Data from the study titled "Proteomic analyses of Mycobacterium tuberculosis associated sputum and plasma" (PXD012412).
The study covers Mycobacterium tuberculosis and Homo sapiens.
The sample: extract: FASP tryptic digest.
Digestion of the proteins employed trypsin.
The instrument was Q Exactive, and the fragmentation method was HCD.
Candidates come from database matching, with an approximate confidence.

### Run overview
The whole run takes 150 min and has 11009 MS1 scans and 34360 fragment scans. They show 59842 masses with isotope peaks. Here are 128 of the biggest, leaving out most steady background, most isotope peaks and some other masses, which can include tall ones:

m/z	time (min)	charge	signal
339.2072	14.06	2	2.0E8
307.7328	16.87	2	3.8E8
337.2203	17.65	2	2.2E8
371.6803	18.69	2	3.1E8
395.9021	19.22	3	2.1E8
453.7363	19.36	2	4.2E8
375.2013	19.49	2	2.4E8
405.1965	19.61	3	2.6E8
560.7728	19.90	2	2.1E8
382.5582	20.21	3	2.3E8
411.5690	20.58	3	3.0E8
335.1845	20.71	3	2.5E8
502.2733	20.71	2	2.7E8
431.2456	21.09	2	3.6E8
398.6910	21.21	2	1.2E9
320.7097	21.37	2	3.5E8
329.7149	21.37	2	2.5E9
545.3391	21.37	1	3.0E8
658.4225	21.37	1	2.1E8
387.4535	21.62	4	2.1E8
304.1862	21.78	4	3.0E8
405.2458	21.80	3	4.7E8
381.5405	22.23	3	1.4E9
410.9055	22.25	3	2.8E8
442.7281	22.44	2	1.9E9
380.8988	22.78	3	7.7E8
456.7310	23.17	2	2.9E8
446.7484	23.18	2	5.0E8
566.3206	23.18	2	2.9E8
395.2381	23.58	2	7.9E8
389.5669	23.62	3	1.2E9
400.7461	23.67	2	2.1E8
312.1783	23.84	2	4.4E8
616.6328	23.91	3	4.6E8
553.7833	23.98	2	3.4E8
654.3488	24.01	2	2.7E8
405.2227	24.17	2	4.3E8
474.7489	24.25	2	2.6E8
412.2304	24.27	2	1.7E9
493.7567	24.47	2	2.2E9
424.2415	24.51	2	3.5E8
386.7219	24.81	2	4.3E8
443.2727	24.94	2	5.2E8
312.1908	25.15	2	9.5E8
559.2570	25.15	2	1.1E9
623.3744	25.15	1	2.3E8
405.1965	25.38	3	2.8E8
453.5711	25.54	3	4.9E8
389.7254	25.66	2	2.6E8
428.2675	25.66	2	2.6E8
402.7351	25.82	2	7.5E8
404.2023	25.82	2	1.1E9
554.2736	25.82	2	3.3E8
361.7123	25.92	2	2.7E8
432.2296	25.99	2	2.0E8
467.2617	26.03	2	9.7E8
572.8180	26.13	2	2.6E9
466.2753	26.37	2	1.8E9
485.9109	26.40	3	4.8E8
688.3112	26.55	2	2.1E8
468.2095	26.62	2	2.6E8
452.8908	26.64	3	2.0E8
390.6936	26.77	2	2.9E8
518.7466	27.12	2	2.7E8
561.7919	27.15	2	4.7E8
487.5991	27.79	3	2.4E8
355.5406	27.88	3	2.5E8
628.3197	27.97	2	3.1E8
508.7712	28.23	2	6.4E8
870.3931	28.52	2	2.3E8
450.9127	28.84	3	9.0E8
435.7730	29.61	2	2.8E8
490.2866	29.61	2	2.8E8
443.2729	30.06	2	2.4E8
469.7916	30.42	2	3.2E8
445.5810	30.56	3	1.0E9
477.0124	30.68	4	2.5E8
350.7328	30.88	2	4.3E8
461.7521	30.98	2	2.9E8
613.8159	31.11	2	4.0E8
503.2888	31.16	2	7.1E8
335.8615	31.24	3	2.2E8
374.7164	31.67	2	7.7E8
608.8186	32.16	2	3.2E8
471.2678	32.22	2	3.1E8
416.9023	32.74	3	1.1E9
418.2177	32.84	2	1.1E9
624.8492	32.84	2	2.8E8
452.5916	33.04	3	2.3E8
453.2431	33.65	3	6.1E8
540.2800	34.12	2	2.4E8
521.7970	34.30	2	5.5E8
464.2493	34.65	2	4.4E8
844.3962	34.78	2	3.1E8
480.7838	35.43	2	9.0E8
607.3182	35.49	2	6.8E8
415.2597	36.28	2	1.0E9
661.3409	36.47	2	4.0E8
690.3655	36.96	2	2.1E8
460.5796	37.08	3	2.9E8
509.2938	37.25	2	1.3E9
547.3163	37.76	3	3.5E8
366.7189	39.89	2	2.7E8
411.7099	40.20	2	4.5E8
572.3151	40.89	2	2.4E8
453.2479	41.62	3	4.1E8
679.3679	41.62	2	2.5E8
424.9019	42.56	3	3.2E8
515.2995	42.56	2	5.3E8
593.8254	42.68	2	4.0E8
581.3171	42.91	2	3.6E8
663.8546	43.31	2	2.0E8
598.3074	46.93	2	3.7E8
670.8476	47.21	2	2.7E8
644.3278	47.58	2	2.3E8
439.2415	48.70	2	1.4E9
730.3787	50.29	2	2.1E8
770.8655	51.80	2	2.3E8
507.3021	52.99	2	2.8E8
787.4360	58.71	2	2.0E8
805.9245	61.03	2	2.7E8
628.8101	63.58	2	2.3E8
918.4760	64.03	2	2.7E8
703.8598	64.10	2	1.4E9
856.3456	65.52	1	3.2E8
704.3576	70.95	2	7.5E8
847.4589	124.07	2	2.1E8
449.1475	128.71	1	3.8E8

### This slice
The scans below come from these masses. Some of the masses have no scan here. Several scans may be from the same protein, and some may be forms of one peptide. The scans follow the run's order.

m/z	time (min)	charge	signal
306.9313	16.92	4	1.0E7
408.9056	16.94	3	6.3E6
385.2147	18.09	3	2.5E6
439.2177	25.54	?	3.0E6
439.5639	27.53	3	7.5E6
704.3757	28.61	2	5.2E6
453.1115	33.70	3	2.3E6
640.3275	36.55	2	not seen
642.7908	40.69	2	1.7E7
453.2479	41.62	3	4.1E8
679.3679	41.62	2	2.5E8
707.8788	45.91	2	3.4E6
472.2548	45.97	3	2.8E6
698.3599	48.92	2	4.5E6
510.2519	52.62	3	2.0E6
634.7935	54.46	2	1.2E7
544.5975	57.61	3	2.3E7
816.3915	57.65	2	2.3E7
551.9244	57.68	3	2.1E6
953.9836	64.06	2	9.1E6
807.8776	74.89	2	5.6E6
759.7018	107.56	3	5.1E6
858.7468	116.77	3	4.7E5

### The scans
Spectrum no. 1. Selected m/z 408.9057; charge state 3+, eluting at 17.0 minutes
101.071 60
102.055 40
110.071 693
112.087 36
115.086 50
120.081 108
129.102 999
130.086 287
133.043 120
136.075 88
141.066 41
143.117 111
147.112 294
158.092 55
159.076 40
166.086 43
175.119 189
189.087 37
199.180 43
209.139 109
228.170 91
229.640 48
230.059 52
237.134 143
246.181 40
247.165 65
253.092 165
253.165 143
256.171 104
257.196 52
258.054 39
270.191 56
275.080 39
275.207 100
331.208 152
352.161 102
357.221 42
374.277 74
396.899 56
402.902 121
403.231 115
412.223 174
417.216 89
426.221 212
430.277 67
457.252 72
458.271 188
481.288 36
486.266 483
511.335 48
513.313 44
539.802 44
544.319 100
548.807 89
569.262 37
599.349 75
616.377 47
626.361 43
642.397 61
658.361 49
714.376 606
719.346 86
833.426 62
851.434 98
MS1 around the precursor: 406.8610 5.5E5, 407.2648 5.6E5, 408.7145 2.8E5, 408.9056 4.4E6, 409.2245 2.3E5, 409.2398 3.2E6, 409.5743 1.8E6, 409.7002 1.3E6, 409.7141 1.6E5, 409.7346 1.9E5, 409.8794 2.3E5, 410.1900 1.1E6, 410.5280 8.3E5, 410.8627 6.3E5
Sequence: LRSEIDHVKK
Match confidence: 0.99
From: Keratin, type II cytoskeletal 6C (KRT6C, P48668) (or a close relative), a common contaminant
Fragment assignments:
102.055  imm(E)
110.071  imm(H)
112.087  imm(R-NH3)
129.102  y1-H2O+
130.086  y1-NH3+
147.112  y1+
209.139  HV-CO internal
228.170  VK internal
237.134  HV internal
253.092  DH internal
253.165  b2-NH3+
256.171  y4++
257.196  y2-H2O+
270.191  b2+
275.207  y2+
352.161  DHV internal
357.221  b3+
374.277  y3+
402.902  p-H2O+++
403.231  p-NH3+++
417.216  b7-H2O++
426.221  b7++
458.271  a4+
486.266  b4+
511.335  y4+
539.802  b9++
599.349  b5+
626.361  y5+
714.376  b6+
833.426  b7-H2O+
851.434  b7+

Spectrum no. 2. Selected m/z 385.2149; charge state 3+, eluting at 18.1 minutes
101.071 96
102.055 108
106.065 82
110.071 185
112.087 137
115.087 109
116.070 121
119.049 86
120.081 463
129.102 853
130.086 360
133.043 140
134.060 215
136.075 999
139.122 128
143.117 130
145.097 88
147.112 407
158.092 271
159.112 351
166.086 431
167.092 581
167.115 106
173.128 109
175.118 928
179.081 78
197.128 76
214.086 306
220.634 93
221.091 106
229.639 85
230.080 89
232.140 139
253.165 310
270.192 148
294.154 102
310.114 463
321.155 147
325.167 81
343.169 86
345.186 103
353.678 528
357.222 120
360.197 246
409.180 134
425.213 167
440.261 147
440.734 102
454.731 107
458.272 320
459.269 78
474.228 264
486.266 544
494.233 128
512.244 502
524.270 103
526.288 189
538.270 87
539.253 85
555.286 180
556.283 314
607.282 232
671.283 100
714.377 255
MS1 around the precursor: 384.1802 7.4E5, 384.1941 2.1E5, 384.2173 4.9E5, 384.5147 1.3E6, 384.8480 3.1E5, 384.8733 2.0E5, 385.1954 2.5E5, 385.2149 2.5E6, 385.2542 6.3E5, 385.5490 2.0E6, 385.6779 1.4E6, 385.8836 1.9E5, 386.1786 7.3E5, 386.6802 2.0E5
Relative to scan 1, the neutral mass is about 71.07 Da lighter. Shared peaks include scan 1's b2+, b3+, b4+, b6+ and y1+. Shifted by that mass, divided by the ion's charge: scan 1's y4+ to 440.261 (y3+ here), y4++ to 220.634 (y3++ here), y5+ to 555.286 (y4+ here).
Sequence: LRSEIDH(cam)VK
Match confidence: 0.90
From: Keratin, type II cytoskeletal 6C (KRT6C, P48668) (or a close relative), a common contaminant
Fragment assignments:
102.055  imm(E)
110.071  imm(H)
112.087  imm(R-NH3)
129.102  y1-H2O+
130.086  y1-NH3+
147.112  y1+
220.634  y3++
253.165  b2-NH3+
270.192  b2+
357.222  b3+
440.261  y3+
454.731  b7++
458.272  a4+
486.266  b4+
555.286  y4+
714.377  b6+

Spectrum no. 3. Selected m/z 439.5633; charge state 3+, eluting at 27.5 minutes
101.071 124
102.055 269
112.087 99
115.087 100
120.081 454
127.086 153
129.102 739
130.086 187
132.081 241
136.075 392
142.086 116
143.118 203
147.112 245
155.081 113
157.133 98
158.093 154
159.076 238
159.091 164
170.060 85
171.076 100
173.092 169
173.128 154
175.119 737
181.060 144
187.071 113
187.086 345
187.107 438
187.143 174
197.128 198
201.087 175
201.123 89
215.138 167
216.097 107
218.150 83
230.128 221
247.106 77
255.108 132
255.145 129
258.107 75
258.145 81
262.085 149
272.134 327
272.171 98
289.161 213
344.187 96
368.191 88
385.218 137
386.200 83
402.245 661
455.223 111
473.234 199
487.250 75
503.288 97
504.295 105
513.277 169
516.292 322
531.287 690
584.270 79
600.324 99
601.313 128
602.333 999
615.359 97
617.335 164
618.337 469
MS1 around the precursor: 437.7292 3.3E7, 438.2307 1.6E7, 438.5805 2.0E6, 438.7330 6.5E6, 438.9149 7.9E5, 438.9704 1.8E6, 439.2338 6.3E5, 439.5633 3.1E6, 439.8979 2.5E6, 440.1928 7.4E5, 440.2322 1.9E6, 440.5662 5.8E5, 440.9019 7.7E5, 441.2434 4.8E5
Sequence: NTKQ(deam)EIAEINR
Match confidence: 0.60
Other contenders: N(deam)TKQEIAEINR (0.40)
Localization is not certain.
From: Keratin, type II cytoskeletal 6C (KRT6C, P48668) (or a close relative), a common contaminant
Fragment assignments for the leading candidate:
102.055  imm(E)
112.087  imm(R-NH3)
158.093  y1-NH3+
175.119  y1+
216.097  b2+
272.134  y2-NH3+
289.161  y2+
385.218  y3-NH3+
402.245  y3+
455.223  b4-H2O+
473.234  b4+
487.250  y8++
513.277  y4-H2O+
531.287  y4+
584.270  b5-H2O+

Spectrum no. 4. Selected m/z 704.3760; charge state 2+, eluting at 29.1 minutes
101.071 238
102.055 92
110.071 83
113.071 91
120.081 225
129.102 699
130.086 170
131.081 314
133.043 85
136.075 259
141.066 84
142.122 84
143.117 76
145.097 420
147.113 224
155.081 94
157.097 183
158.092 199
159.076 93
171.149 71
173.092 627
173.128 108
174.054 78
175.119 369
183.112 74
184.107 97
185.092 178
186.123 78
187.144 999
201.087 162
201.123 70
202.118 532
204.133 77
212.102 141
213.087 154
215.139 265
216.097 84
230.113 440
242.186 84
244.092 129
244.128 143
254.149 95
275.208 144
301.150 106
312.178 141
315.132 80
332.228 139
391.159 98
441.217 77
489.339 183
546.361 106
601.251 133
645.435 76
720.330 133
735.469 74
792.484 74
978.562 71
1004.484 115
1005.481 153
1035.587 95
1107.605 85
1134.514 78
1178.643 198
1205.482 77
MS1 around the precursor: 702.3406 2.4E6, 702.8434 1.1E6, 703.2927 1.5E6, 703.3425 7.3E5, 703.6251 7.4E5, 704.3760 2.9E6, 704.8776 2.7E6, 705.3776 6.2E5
Sequence: not identified

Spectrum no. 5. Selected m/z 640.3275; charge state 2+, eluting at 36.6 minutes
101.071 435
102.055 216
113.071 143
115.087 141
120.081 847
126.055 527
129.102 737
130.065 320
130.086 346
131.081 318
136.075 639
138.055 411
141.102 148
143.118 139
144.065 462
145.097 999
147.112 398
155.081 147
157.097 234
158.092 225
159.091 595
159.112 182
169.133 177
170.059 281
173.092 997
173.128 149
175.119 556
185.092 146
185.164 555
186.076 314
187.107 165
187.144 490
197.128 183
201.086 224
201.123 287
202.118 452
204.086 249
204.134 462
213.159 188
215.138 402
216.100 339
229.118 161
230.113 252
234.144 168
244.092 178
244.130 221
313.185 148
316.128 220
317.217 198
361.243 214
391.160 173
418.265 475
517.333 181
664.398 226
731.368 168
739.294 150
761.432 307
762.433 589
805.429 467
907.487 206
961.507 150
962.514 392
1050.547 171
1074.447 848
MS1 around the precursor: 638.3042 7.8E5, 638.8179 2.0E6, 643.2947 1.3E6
Sequence: unassigned

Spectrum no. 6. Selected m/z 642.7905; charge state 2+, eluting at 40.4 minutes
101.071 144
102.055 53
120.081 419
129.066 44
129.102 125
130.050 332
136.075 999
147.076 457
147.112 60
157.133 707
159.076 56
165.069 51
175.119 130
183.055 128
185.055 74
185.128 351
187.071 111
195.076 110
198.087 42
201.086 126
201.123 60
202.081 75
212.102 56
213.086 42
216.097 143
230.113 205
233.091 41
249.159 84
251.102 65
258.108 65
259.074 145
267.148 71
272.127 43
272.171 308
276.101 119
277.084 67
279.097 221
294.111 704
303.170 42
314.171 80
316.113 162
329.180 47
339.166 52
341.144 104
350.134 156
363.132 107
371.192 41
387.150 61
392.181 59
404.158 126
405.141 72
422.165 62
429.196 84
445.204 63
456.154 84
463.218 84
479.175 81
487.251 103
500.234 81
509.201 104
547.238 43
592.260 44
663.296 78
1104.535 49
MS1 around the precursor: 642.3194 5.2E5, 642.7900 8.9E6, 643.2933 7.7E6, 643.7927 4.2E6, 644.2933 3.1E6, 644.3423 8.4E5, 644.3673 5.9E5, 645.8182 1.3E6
Sequence: ALYDAELSQM(ox)Q
Match confidence: 0.99
From: Keratin, type II cytoskeletal 6C (KRT6C, P48668) (or a close relative), a common contaminant
Fragment assignments:
101.071  imm(Q)
102.055  imm(E)
129.066  y1-H2O+
130.050  y1-NH3+
136.075  imm(Y)
147.076  y1+
157.133  a2+
159.076  DA-CO internal
185.128  b2+
187.071  DA internal
198.087  SQ-H2O internal
201.086  AE internal
201.123  LS internal
216.097  SQ internal
230.113  y2-CH4SO+
251.102  YD-CO internal
276.101  y2-H2O+
277.084  y2-NH3+
279.097  YD internal
294.111  y2+
314.171  AEL internal
316.113  DAE internal
329.180  LSQ internal
350.134  YDA internal
363.132  SQM(ox) internal
392.181  LYD internal
404.158  y3-H2O+
405.141  y3-NH3+
422.165  y3+
429.196  DAEL internal
445.204  b4-H2O+
463.218  b4+
479.175  YDAE internal
509.201  y4+
663.296  b6+

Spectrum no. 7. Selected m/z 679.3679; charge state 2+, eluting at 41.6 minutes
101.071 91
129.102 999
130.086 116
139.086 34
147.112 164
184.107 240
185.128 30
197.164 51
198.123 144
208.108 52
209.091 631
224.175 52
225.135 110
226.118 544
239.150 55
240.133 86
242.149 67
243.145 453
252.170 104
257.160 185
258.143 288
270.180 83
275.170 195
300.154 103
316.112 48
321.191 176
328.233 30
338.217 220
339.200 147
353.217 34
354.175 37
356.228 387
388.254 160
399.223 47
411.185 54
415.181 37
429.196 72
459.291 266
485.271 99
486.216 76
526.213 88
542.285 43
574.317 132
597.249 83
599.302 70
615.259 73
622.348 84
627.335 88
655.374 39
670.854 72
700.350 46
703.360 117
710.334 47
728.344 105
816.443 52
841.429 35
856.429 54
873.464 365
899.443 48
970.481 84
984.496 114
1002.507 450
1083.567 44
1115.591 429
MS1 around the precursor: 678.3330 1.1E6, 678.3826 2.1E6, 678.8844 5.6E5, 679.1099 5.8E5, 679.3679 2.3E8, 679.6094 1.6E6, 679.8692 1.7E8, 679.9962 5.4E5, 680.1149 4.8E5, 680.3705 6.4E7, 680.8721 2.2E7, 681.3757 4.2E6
Sequence: NKLEGLEDALQK
Match confidence: 0.99
From: Keratin, type II cytoskeletal 6C (KRT6C, P48668) (or a close relative), a common contaminant
Fragment assignments:
101.071  imm(Q)
129.102  y1-H2O+
130.086  y1-NH3+
147.112  y1+
185.128  AL internal
225.135  b2-H2O+
226.118  b2-NH3+
242.149  LQ internal
243.145  b2+
257.160  y2-H2O+
258.143  y2-NH3+
275.170  y2+
300.154  LEG internal
316.112  EDA internal
328.233  a3+
338.217  b3-H2O+
339.200  b3-NH3+
356.228  b3+
388.254  y3+
415.181  GLED internal
429.196  EGLE internal
459.291  y4+
485.271  b4+
574.317  y5+
622.348  y11++
655.374  b6+
670.854  p-NH3++
703.360  y6+
816.443  y7+
873.464  y8+
899.443  b8+
970.481  b9+
984.496  y9-H2O+
1002.507  y9+
1083.567  b10+
1115.591  y10+

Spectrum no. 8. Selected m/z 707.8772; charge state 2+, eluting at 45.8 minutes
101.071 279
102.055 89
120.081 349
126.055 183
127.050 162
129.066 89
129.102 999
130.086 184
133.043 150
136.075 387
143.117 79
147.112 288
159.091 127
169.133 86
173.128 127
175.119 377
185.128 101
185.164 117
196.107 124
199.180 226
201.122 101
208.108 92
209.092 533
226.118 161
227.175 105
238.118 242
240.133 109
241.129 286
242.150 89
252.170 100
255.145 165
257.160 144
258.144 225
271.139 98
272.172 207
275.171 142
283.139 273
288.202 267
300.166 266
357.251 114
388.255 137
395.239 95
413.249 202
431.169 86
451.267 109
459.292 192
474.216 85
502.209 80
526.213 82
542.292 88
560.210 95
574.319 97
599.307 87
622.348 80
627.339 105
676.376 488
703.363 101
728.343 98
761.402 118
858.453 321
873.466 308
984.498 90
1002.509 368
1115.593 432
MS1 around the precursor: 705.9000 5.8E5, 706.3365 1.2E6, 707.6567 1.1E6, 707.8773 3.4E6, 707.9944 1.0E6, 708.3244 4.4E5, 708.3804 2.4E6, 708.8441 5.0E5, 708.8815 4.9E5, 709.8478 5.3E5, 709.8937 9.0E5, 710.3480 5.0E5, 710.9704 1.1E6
Compared with scan 7, the neutral mass is about 57.02 Da heavier. Shared peaks include scan 7's y3+, y4+, y5+, y6+, y8+, y9+, y10+ and y11++. Moved by the same mass: scan 7's b2+ to 300.166, b3+ to 413.249, b4+ to 542.292.
Sequence: (cam)-NKLEGLEDALQK
Match confidence: 0.85
Other contenders: none of these (0.15)
From: Keratin, type II cytoskeletal 6C (KRT6C, P48668) (or a close relative), a common contaminant
Fragment assignments:
101.071  imm(Q)
102.055  imm(E)
129.102  y1-H2O+
130.086  y1-NH3+
147.112  y1+
257.160  y2-H2O+
258.144  y2-NH3+
272.172  a2+
275.171  y2+
283.139  b2-NH3+
300.166  b2+
388.255  y3+
395.239  b3-H2O+
413.249  b3+
459.292  y4+
542.292  b4+
574.319  y5+
622.348  y11++
703.363  y6+
873.466  y8+
984.498  y9-H2O+
1002.509  y9+
1115.593  y10+

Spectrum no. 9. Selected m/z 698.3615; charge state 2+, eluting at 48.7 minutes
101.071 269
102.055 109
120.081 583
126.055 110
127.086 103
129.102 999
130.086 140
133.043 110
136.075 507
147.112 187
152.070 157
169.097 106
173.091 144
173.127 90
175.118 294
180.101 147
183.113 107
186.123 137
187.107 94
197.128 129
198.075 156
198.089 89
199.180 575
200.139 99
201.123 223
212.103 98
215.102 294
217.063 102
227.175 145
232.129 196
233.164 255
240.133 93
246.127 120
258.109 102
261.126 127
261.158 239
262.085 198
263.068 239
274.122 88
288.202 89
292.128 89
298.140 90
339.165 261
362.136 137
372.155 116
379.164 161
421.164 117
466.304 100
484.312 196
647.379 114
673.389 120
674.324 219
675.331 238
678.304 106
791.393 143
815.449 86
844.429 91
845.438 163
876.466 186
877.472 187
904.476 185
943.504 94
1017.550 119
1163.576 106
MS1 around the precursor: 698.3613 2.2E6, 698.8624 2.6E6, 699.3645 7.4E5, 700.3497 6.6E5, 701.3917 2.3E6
Sequence: LLKEYQELM(ox)NV
Match confidence: 0.99
From: Keratin, type II cytoskeletal 6C (KRT6C, P48668) (or a close relative), a common contaminant
Fragment assignments:
101.071  imm(Q)
102.055  imm(E)
136.075  imm(Y)
199.180  a2+
215.102  y2-NH3+
227.175  b2+
232.129  y2+
362.136  y3-NH3+
379.164  y3+
466.304  b4-H2O+
484.312  b4+
647.379  b5+
904.476  b7+
1017.550  b8+

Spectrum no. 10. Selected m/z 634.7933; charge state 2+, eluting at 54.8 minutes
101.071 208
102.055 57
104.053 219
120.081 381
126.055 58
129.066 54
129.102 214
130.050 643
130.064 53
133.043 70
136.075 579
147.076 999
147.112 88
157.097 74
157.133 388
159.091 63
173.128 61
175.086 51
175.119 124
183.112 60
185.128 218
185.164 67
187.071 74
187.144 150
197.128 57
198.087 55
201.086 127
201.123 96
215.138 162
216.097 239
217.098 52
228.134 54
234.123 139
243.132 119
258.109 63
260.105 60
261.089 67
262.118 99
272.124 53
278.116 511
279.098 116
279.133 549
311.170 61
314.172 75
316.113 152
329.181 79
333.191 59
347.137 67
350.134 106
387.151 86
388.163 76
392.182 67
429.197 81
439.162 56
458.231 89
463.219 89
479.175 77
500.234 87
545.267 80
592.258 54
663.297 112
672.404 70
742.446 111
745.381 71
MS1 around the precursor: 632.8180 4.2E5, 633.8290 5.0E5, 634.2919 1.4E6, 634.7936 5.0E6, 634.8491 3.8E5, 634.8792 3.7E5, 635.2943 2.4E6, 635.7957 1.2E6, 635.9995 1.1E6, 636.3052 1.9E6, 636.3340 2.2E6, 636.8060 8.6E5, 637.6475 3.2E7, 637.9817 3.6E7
Compared with scan 6, the neutral mass is about 15.99 Da lighter. The peaks in common include scan 6's b2+, b4+, b6+ and y1+. Shifted by that mass: scan 6's y2+ to 278.116.
Sequence: ALYDAELSQMQ
Match confidence: 0.99
From: Keratin, type II cytoskeletal 6C (KRT6C, P48668) (or a close relative), a common contaminant
Fragment assignments:
101.071  imm(Q)
102.055  imm(E)
104.053  imm(M)
129.066  y1-H2O+
130.050  y1-NH3+
136.075  imm(Y)
147.076  y1+
157.133  a2+
173.128  LS-CO internal
183.112  LS-H2O internal
185.128  b2+
187.071  DA internal
198.087  SQ-H2O internal
201.086  AE internal
201.123  LS internal
215.138  EL-CO internal
216.097  SQ internal
243.132  EL internal
260.105  y2-H2O+
261.089  y2-NH3+
278.116  y2+
279.098  YD internal
311.170  LSQ-H2O internal
314.172  AEL internal
316.113  DAE internal
329.181  LSQ internal
347.137  SQM internal
350.134  YDA internal
388.163  y3-H2O+
392.182  LYD internal
429.197  DAEL internal
463.219  b4+
479.175  YDAE internal
663.297  b6+

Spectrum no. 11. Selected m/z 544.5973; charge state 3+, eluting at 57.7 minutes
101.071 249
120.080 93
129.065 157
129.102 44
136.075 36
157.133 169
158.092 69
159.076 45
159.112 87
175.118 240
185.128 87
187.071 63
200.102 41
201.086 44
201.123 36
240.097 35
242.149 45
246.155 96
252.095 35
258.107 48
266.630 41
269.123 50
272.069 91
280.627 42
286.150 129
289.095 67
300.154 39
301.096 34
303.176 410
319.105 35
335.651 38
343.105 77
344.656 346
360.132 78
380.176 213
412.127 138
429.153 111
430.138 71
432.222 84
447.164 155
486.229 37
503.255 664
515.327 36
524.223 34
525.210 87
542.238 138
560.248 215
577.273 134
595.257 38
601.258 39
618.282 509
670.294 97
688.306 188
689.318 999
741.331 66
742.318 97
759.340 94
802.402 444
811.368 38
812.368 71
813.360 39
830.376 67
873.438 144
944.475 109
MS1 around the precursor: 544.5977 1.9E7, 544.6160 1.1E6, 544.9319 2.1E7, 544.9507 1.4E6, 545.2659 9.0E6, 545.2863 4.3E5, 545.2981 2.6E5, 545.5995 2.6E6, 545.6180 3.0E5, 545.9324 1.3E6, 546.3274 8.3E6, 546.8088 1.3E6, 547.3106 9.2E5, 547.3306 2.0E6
Sequence: QC(cam)ASLQAAIADAEQR
Match confidence: 0.99
From: Keratin, type II cytoskeletal 6C (KRT6C, P48668) (or a close relative), a common contaminant
Fragment assignments:
101.071  a1+
157.133  AI-CO internal
158.092  y1-NH3+
159.076  AS internal
175.118  y1+
185.128  AI internal
187.071  AD internal
200.102  QA internal
201.086  AE internal
201.123  SL internal
240.097  EQ-H2O internal
242.149  LQ internal
258.107  EQ internal
272.069  b2-NH3+
286.150  y2-NH3+
289.095  b2+
300.154  IAD internal
301.096  C(cam)AS-H2O internal
303.176  y2+
319.105  C(cam)AS internal
343.105  b3-NH3+
360.132  b3+
429.153  b4-H2O+
430.138  b4-NH3+
432.222  y3+
447.164  b4+
486.229  y4-NH3+
503.255  y4+
542.238  b5-H2O+
560.248  b5+
601.258  y5-NH3+
618.282  y5+
670.294  b6-H2O+
688.306  b6+
689.318  y6+
741.331  b7-H2O+
742.318  b7-NH3+
759.340  b7+
802.402  y7+
812.368  b8-H2O+
813.360  b8-NH3+
830.376  b8+
873.438  y8+
944.475  y9+

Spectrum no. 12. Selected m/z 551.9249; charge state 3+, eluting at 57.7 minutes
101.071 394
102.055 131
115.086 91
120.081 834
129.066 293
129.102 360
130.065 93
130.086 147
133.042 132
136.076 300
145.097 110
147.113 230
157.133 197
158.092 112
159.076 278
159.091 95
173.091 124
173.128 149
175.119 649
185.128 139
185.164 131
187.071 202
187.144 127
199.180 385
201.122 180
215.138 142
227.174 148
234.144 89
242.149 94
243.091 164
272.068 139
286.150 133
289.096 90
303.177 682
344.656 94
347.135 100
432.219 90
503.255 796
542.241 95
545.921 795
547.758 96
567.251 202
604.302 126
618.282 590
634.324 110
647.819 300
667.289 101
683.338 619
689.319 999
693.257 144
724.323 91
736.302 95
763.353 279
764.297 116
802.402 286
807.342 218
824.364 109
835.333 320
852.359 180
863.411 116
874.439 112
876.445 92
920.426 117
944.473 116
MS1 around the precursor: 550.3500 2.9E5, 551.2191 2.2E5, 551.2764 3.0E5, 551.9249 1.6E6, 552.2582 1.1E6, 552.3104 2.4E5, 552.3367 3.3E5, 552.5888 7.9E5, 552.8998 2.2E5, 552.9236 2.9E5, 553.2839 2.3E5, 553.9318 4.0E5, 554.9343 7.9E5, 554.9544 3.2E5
Sequence: no confident match

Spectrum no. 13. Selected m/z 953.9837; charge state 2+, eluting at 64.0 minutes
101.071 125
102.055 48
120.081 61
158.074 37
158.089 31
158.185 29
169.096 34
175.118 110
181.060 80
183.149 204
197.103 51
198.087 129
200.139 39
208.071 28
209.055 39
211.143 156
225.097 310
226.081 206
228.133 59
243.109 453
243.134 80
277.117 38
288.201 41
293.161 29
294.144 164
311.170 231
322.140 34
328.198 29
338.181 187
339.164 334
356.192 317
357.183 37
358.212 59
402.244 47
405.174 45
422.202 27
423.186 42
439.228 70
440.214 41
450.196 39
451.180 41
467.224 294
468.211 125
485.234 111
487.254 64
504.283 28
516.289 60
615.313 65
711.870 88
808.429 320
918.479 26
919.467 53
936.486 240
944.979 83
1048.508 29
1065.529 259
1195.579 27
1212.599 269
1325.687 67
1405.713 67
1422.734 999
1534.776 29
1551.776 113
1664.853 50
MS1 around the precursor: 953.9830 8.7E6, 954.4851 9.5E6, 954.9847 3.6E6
Sequence: not identified

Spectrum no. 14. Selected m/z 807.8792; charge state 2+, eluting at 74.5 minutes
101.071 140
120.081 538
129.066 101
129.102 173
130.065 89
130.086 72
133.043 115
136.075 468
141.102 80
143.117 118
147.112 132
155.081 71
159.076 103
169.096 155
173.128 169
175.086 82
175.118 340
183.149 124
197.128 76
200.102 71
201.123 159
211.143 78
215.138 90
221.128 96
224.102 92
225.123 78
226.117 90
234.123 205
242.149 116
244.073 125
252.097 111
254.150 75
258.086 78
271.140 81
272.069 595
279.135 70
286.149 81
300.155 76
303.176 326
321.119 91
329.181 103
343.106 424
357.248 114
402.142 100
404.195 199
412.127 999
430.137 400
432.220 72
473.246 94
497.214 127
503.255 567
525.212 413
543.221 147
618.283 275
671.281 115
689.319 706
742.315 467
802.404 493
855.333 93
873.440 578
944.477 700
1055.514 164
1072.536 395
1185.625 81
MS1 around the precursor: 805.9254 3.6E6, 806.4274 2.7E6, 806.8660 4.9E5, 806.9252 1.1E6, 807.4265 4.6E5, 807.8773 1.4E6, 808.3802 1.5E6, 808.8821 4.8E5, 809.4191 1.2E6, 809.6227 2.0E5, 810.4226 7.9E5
Compared with scan 11, the neutral mass is about 17.03 Da lighter. The peaks in common include that scan's y2+, y3+, y4+, y5+, y6+, y7+, y8+ and y9+. Moved by the same mass: scan 11's b2+ to 272.069, b3+ to 343.106, b4+ to 430.137, b5+ to 543.221, b6+ to 671.281.
Sequence: (pyro)-QC(cam)ASLQAAIADAEQR
Match confidence: 0.99
From: Keratin, type II cytoskeletal 6C (KRT6C, P48668) (or a close relative), a common contaminant
Fragment assignments:
101.071  imm(Q)
133.043  imm(C(cam))
159.076  AS internal
173.128  SL-CO internal
175.118  y1+
200.102  QA internal
201.123  SL internal
242.149  LQ internal
244.073  a2+
271.140  QAA internal
272.069  b2+
286.149  y2-NH3+
300.155  IAD internal
303.176  y2+
329.181  SLQ internal
343.106  b3+
402.142  a4+
412.127  b4-H2O+
430.137  b4+
432.220  y3+
503.255  y4+
525.212  b5-H2O+
543.221  b5+
618.283  y5+
671.281  b6+
689.319  y6+
742.315  b7+
802.404  y7+
873.440  y8+
944.477  y9+
1055.514  y10-NH3+
1072.536  y10+
1185.625  y11+

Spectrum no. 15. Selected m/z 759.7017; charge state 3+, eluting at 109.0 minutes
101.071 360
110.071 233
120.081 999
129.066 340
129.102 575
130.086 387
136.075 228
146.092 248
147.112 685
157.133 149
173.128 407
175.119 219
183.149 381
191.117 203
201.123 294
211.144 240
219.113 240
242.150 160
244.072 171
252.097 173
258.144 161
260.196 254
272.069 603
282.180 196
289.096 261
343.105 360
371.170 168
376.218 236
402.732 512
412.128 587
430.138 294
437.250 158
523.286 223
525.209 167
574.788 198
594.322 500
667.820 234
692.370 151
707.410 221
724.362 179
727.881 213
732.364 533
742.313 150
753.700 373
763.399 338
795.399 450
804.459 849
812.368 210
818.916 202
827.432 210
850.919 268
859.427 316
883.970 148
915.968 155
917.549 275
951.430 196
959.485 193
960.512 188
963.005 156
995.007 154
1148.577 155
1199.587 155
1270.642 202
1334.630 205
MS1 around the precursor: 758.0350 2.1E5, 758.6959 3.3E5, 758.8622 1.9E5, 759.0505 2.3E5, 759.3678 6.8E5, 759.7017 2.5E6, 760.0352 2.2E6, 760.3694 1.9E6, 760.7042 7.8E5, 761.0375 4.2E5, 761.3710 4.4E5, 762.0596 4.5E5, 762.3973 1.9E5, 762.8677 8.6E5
Relative to scan 11, the neutral mass is about 645.31 Da heavier. Recurring here: scan 11's b2+. Moved by the same mass: that scan's y4+ to 1148.577 (y10+ here), y6+ to 1334.630 (y12+ here).
Sequence: QC(cam)ASLQAAIADAEQRGEM(ox)ALK
Match confidence: 0.99
From: Keratin, type II cytoskeletal 6C (KRT6C, P48668) (or a close relative), a common contaminant
Fragment assignments:
101.071  a1+
129.102  y1-H2O+
130.086  y1-NH3+
147.112  y1+
260.196  y2+
272.069  b2-NH3+
289.096  b2+
343.105  b3-NH3+
430.138  b4-NH3+
574.788  y10++
667.820  y12++
724.362  y13++
742.313  b7-NH3+
753.700  p-H2O+++
763.399  y15-CH4SO++
795.399  y15++
812.368  b8-H2O+
827.432  y16-CH4SO++
850.919  y16-NH3++
859.427  y16++
883.970  y17-CH4SO++
915.968  y17++
959.485  y18++
963.005  y19-CH4SO++
995.007  y19++
1148.577  y10+
1270.642  y12-CH4SO+
1334.630  y12+

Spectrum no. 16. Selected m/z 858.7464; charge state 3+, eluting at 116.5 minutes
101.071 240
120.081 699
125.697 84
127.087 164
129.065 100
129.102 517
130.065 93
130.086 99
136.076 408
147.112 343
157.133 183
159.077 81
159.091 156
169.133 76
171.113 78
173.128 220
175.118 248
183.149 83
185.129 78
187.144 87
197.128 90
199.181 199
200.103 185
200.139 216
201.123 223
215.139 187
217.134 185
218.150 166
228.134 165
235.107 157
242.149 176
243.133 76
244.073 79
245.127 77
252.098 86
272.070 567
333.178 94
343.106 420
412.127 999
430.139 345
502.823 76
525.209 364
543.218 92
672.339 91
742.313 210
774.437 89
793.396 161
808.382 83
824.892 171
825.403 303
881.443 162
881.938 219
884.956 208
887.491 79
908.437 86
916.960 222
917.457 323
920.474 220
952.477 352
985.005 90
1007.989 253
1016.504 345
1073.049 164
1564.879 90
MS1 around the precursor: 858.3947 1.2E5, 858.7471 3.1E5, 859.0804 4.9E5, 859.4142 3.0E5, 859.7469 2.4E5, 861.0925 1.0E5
Against scan 14, the neutral mass is about 959.47 Da heavier. Recurring here: scan 14's b2+, b3+, b4+, b5+ and b7+.
Sequence: (pyro)-QC(cam)ASLQAAIADAEQRGEM(ox)ALKDAK
Match confidence: 0.90
From: Keratin, type II cytoskeletal 6C (KRT6C, P48668) (or a close relative), a common contaminant
Fragment assignments:
101.071  imm(Q)
129.102  y1-H2O+
130.086  y1-NH3+
147.112  y1+
157.133  AI-CO internal
159.077  AS internal
185.129  AI internal
200.103  QA internal
200.139  y2-H2O+
201.123  y2-NH3+
218.150  y2+
242.149  LQ internal
244.073  a2+
272.070  b2+
333.178  y3+
343.106  b3+
412.127  b4-H2O+
430.139  b4+
525.209  b5-H2O+
543.218  b5+
742.313  b7+
824.892  y15++
881.443  y16++
881.938  y16++ iso1
884.956  y17-CH4SO++
908.437  b9-H2O+
916.960  y17++
917.457  y17++ iso1
920.474  y18-CH4SO++
952.477  y18++
1007.989  y19-NH3++
1016.504  y19++
1073.049  y20++

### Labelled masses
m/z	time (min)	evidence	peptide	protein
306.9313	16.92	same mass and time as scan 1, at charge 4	LRSEIDHVKK	KRT6C (or a close relative), a contaminant
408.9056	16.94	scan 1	LRSEIDHVKK	KRT6C (or a close relative), a contaminant
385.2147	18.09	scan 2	LRSEIDH(cam)VK	KRT6C (or a close relative), a contaminant
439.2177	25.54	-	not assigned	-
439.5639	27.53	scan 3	NTKQ(deam)EIAEINR (site uncertain)	KRT6C (or a close relative), a contaminant
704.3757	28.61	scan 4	not assigned	-
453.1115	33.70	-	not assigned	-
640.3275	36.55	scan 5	not assigned	-
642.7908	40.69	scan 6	ALYDAELSQM(ox)Q	KRT6C (or a close relative), a contaminant
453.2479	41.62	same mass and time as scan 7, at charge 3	NKLEGLEDALQK	KRT6C (or a close relative), a contaminant
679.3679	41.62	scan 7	NKLEGLEDALQK	KRT6C (or a close relative), a contaminant
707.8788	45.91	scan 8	(cam)-NKLEGLEDALQK	KRT6C (or a close relative), a contaminant
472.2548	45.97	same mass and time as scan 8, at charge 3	(cam)-NKLEGLEDALQK	KRT6C (or a close relative), a contaminant
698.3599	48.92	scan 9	LLKEYQELM(ox)NV	KRT6C (or a close relative), a contaminant
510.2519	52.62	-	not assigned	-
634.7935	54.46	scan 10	ALYDAELSQMQ	KRT6C (or a close relative), a contaminant
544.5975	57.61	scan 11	QC(cam)ASLQAAIADAEQR	KRT6C (or a close relative), a contaminant
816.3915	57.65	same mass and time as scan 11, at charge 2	QC(cam)ASLQAAIADAEQR	KRT6C (or a close relative), a contaminant
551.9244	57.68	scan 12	not assigned	-
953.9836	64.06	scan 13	not assigned	-
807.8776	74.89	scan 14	(pyro)-QC(cam)ASLQAAIADAEQR	KRT6C (or a close relative), a contaminant
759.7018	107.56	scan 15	QC(cam)ASLQAAIADAEQRGEM(ox)ALK	KRT6C (or a close relative), a contaminant
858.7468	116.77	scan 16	(pyro)-QC(cam)ASLQAAIADAEQRGEM(ox)ALKDAK	KRT6C (or a close relative), a contaminant

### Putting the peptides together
- Scans 1, 2, 3, 6, 7, 8, 9, 10, 11, 14, 15 and 16: 9 peptides of Keratin, type II cytoskeletal 6C (KRT6C, P48668), a common contaminant. These scans cover residues 300-310, 376-386, 391-436 and 444-454 of its 564 residues. 6 of the peptides could also come from a close relative.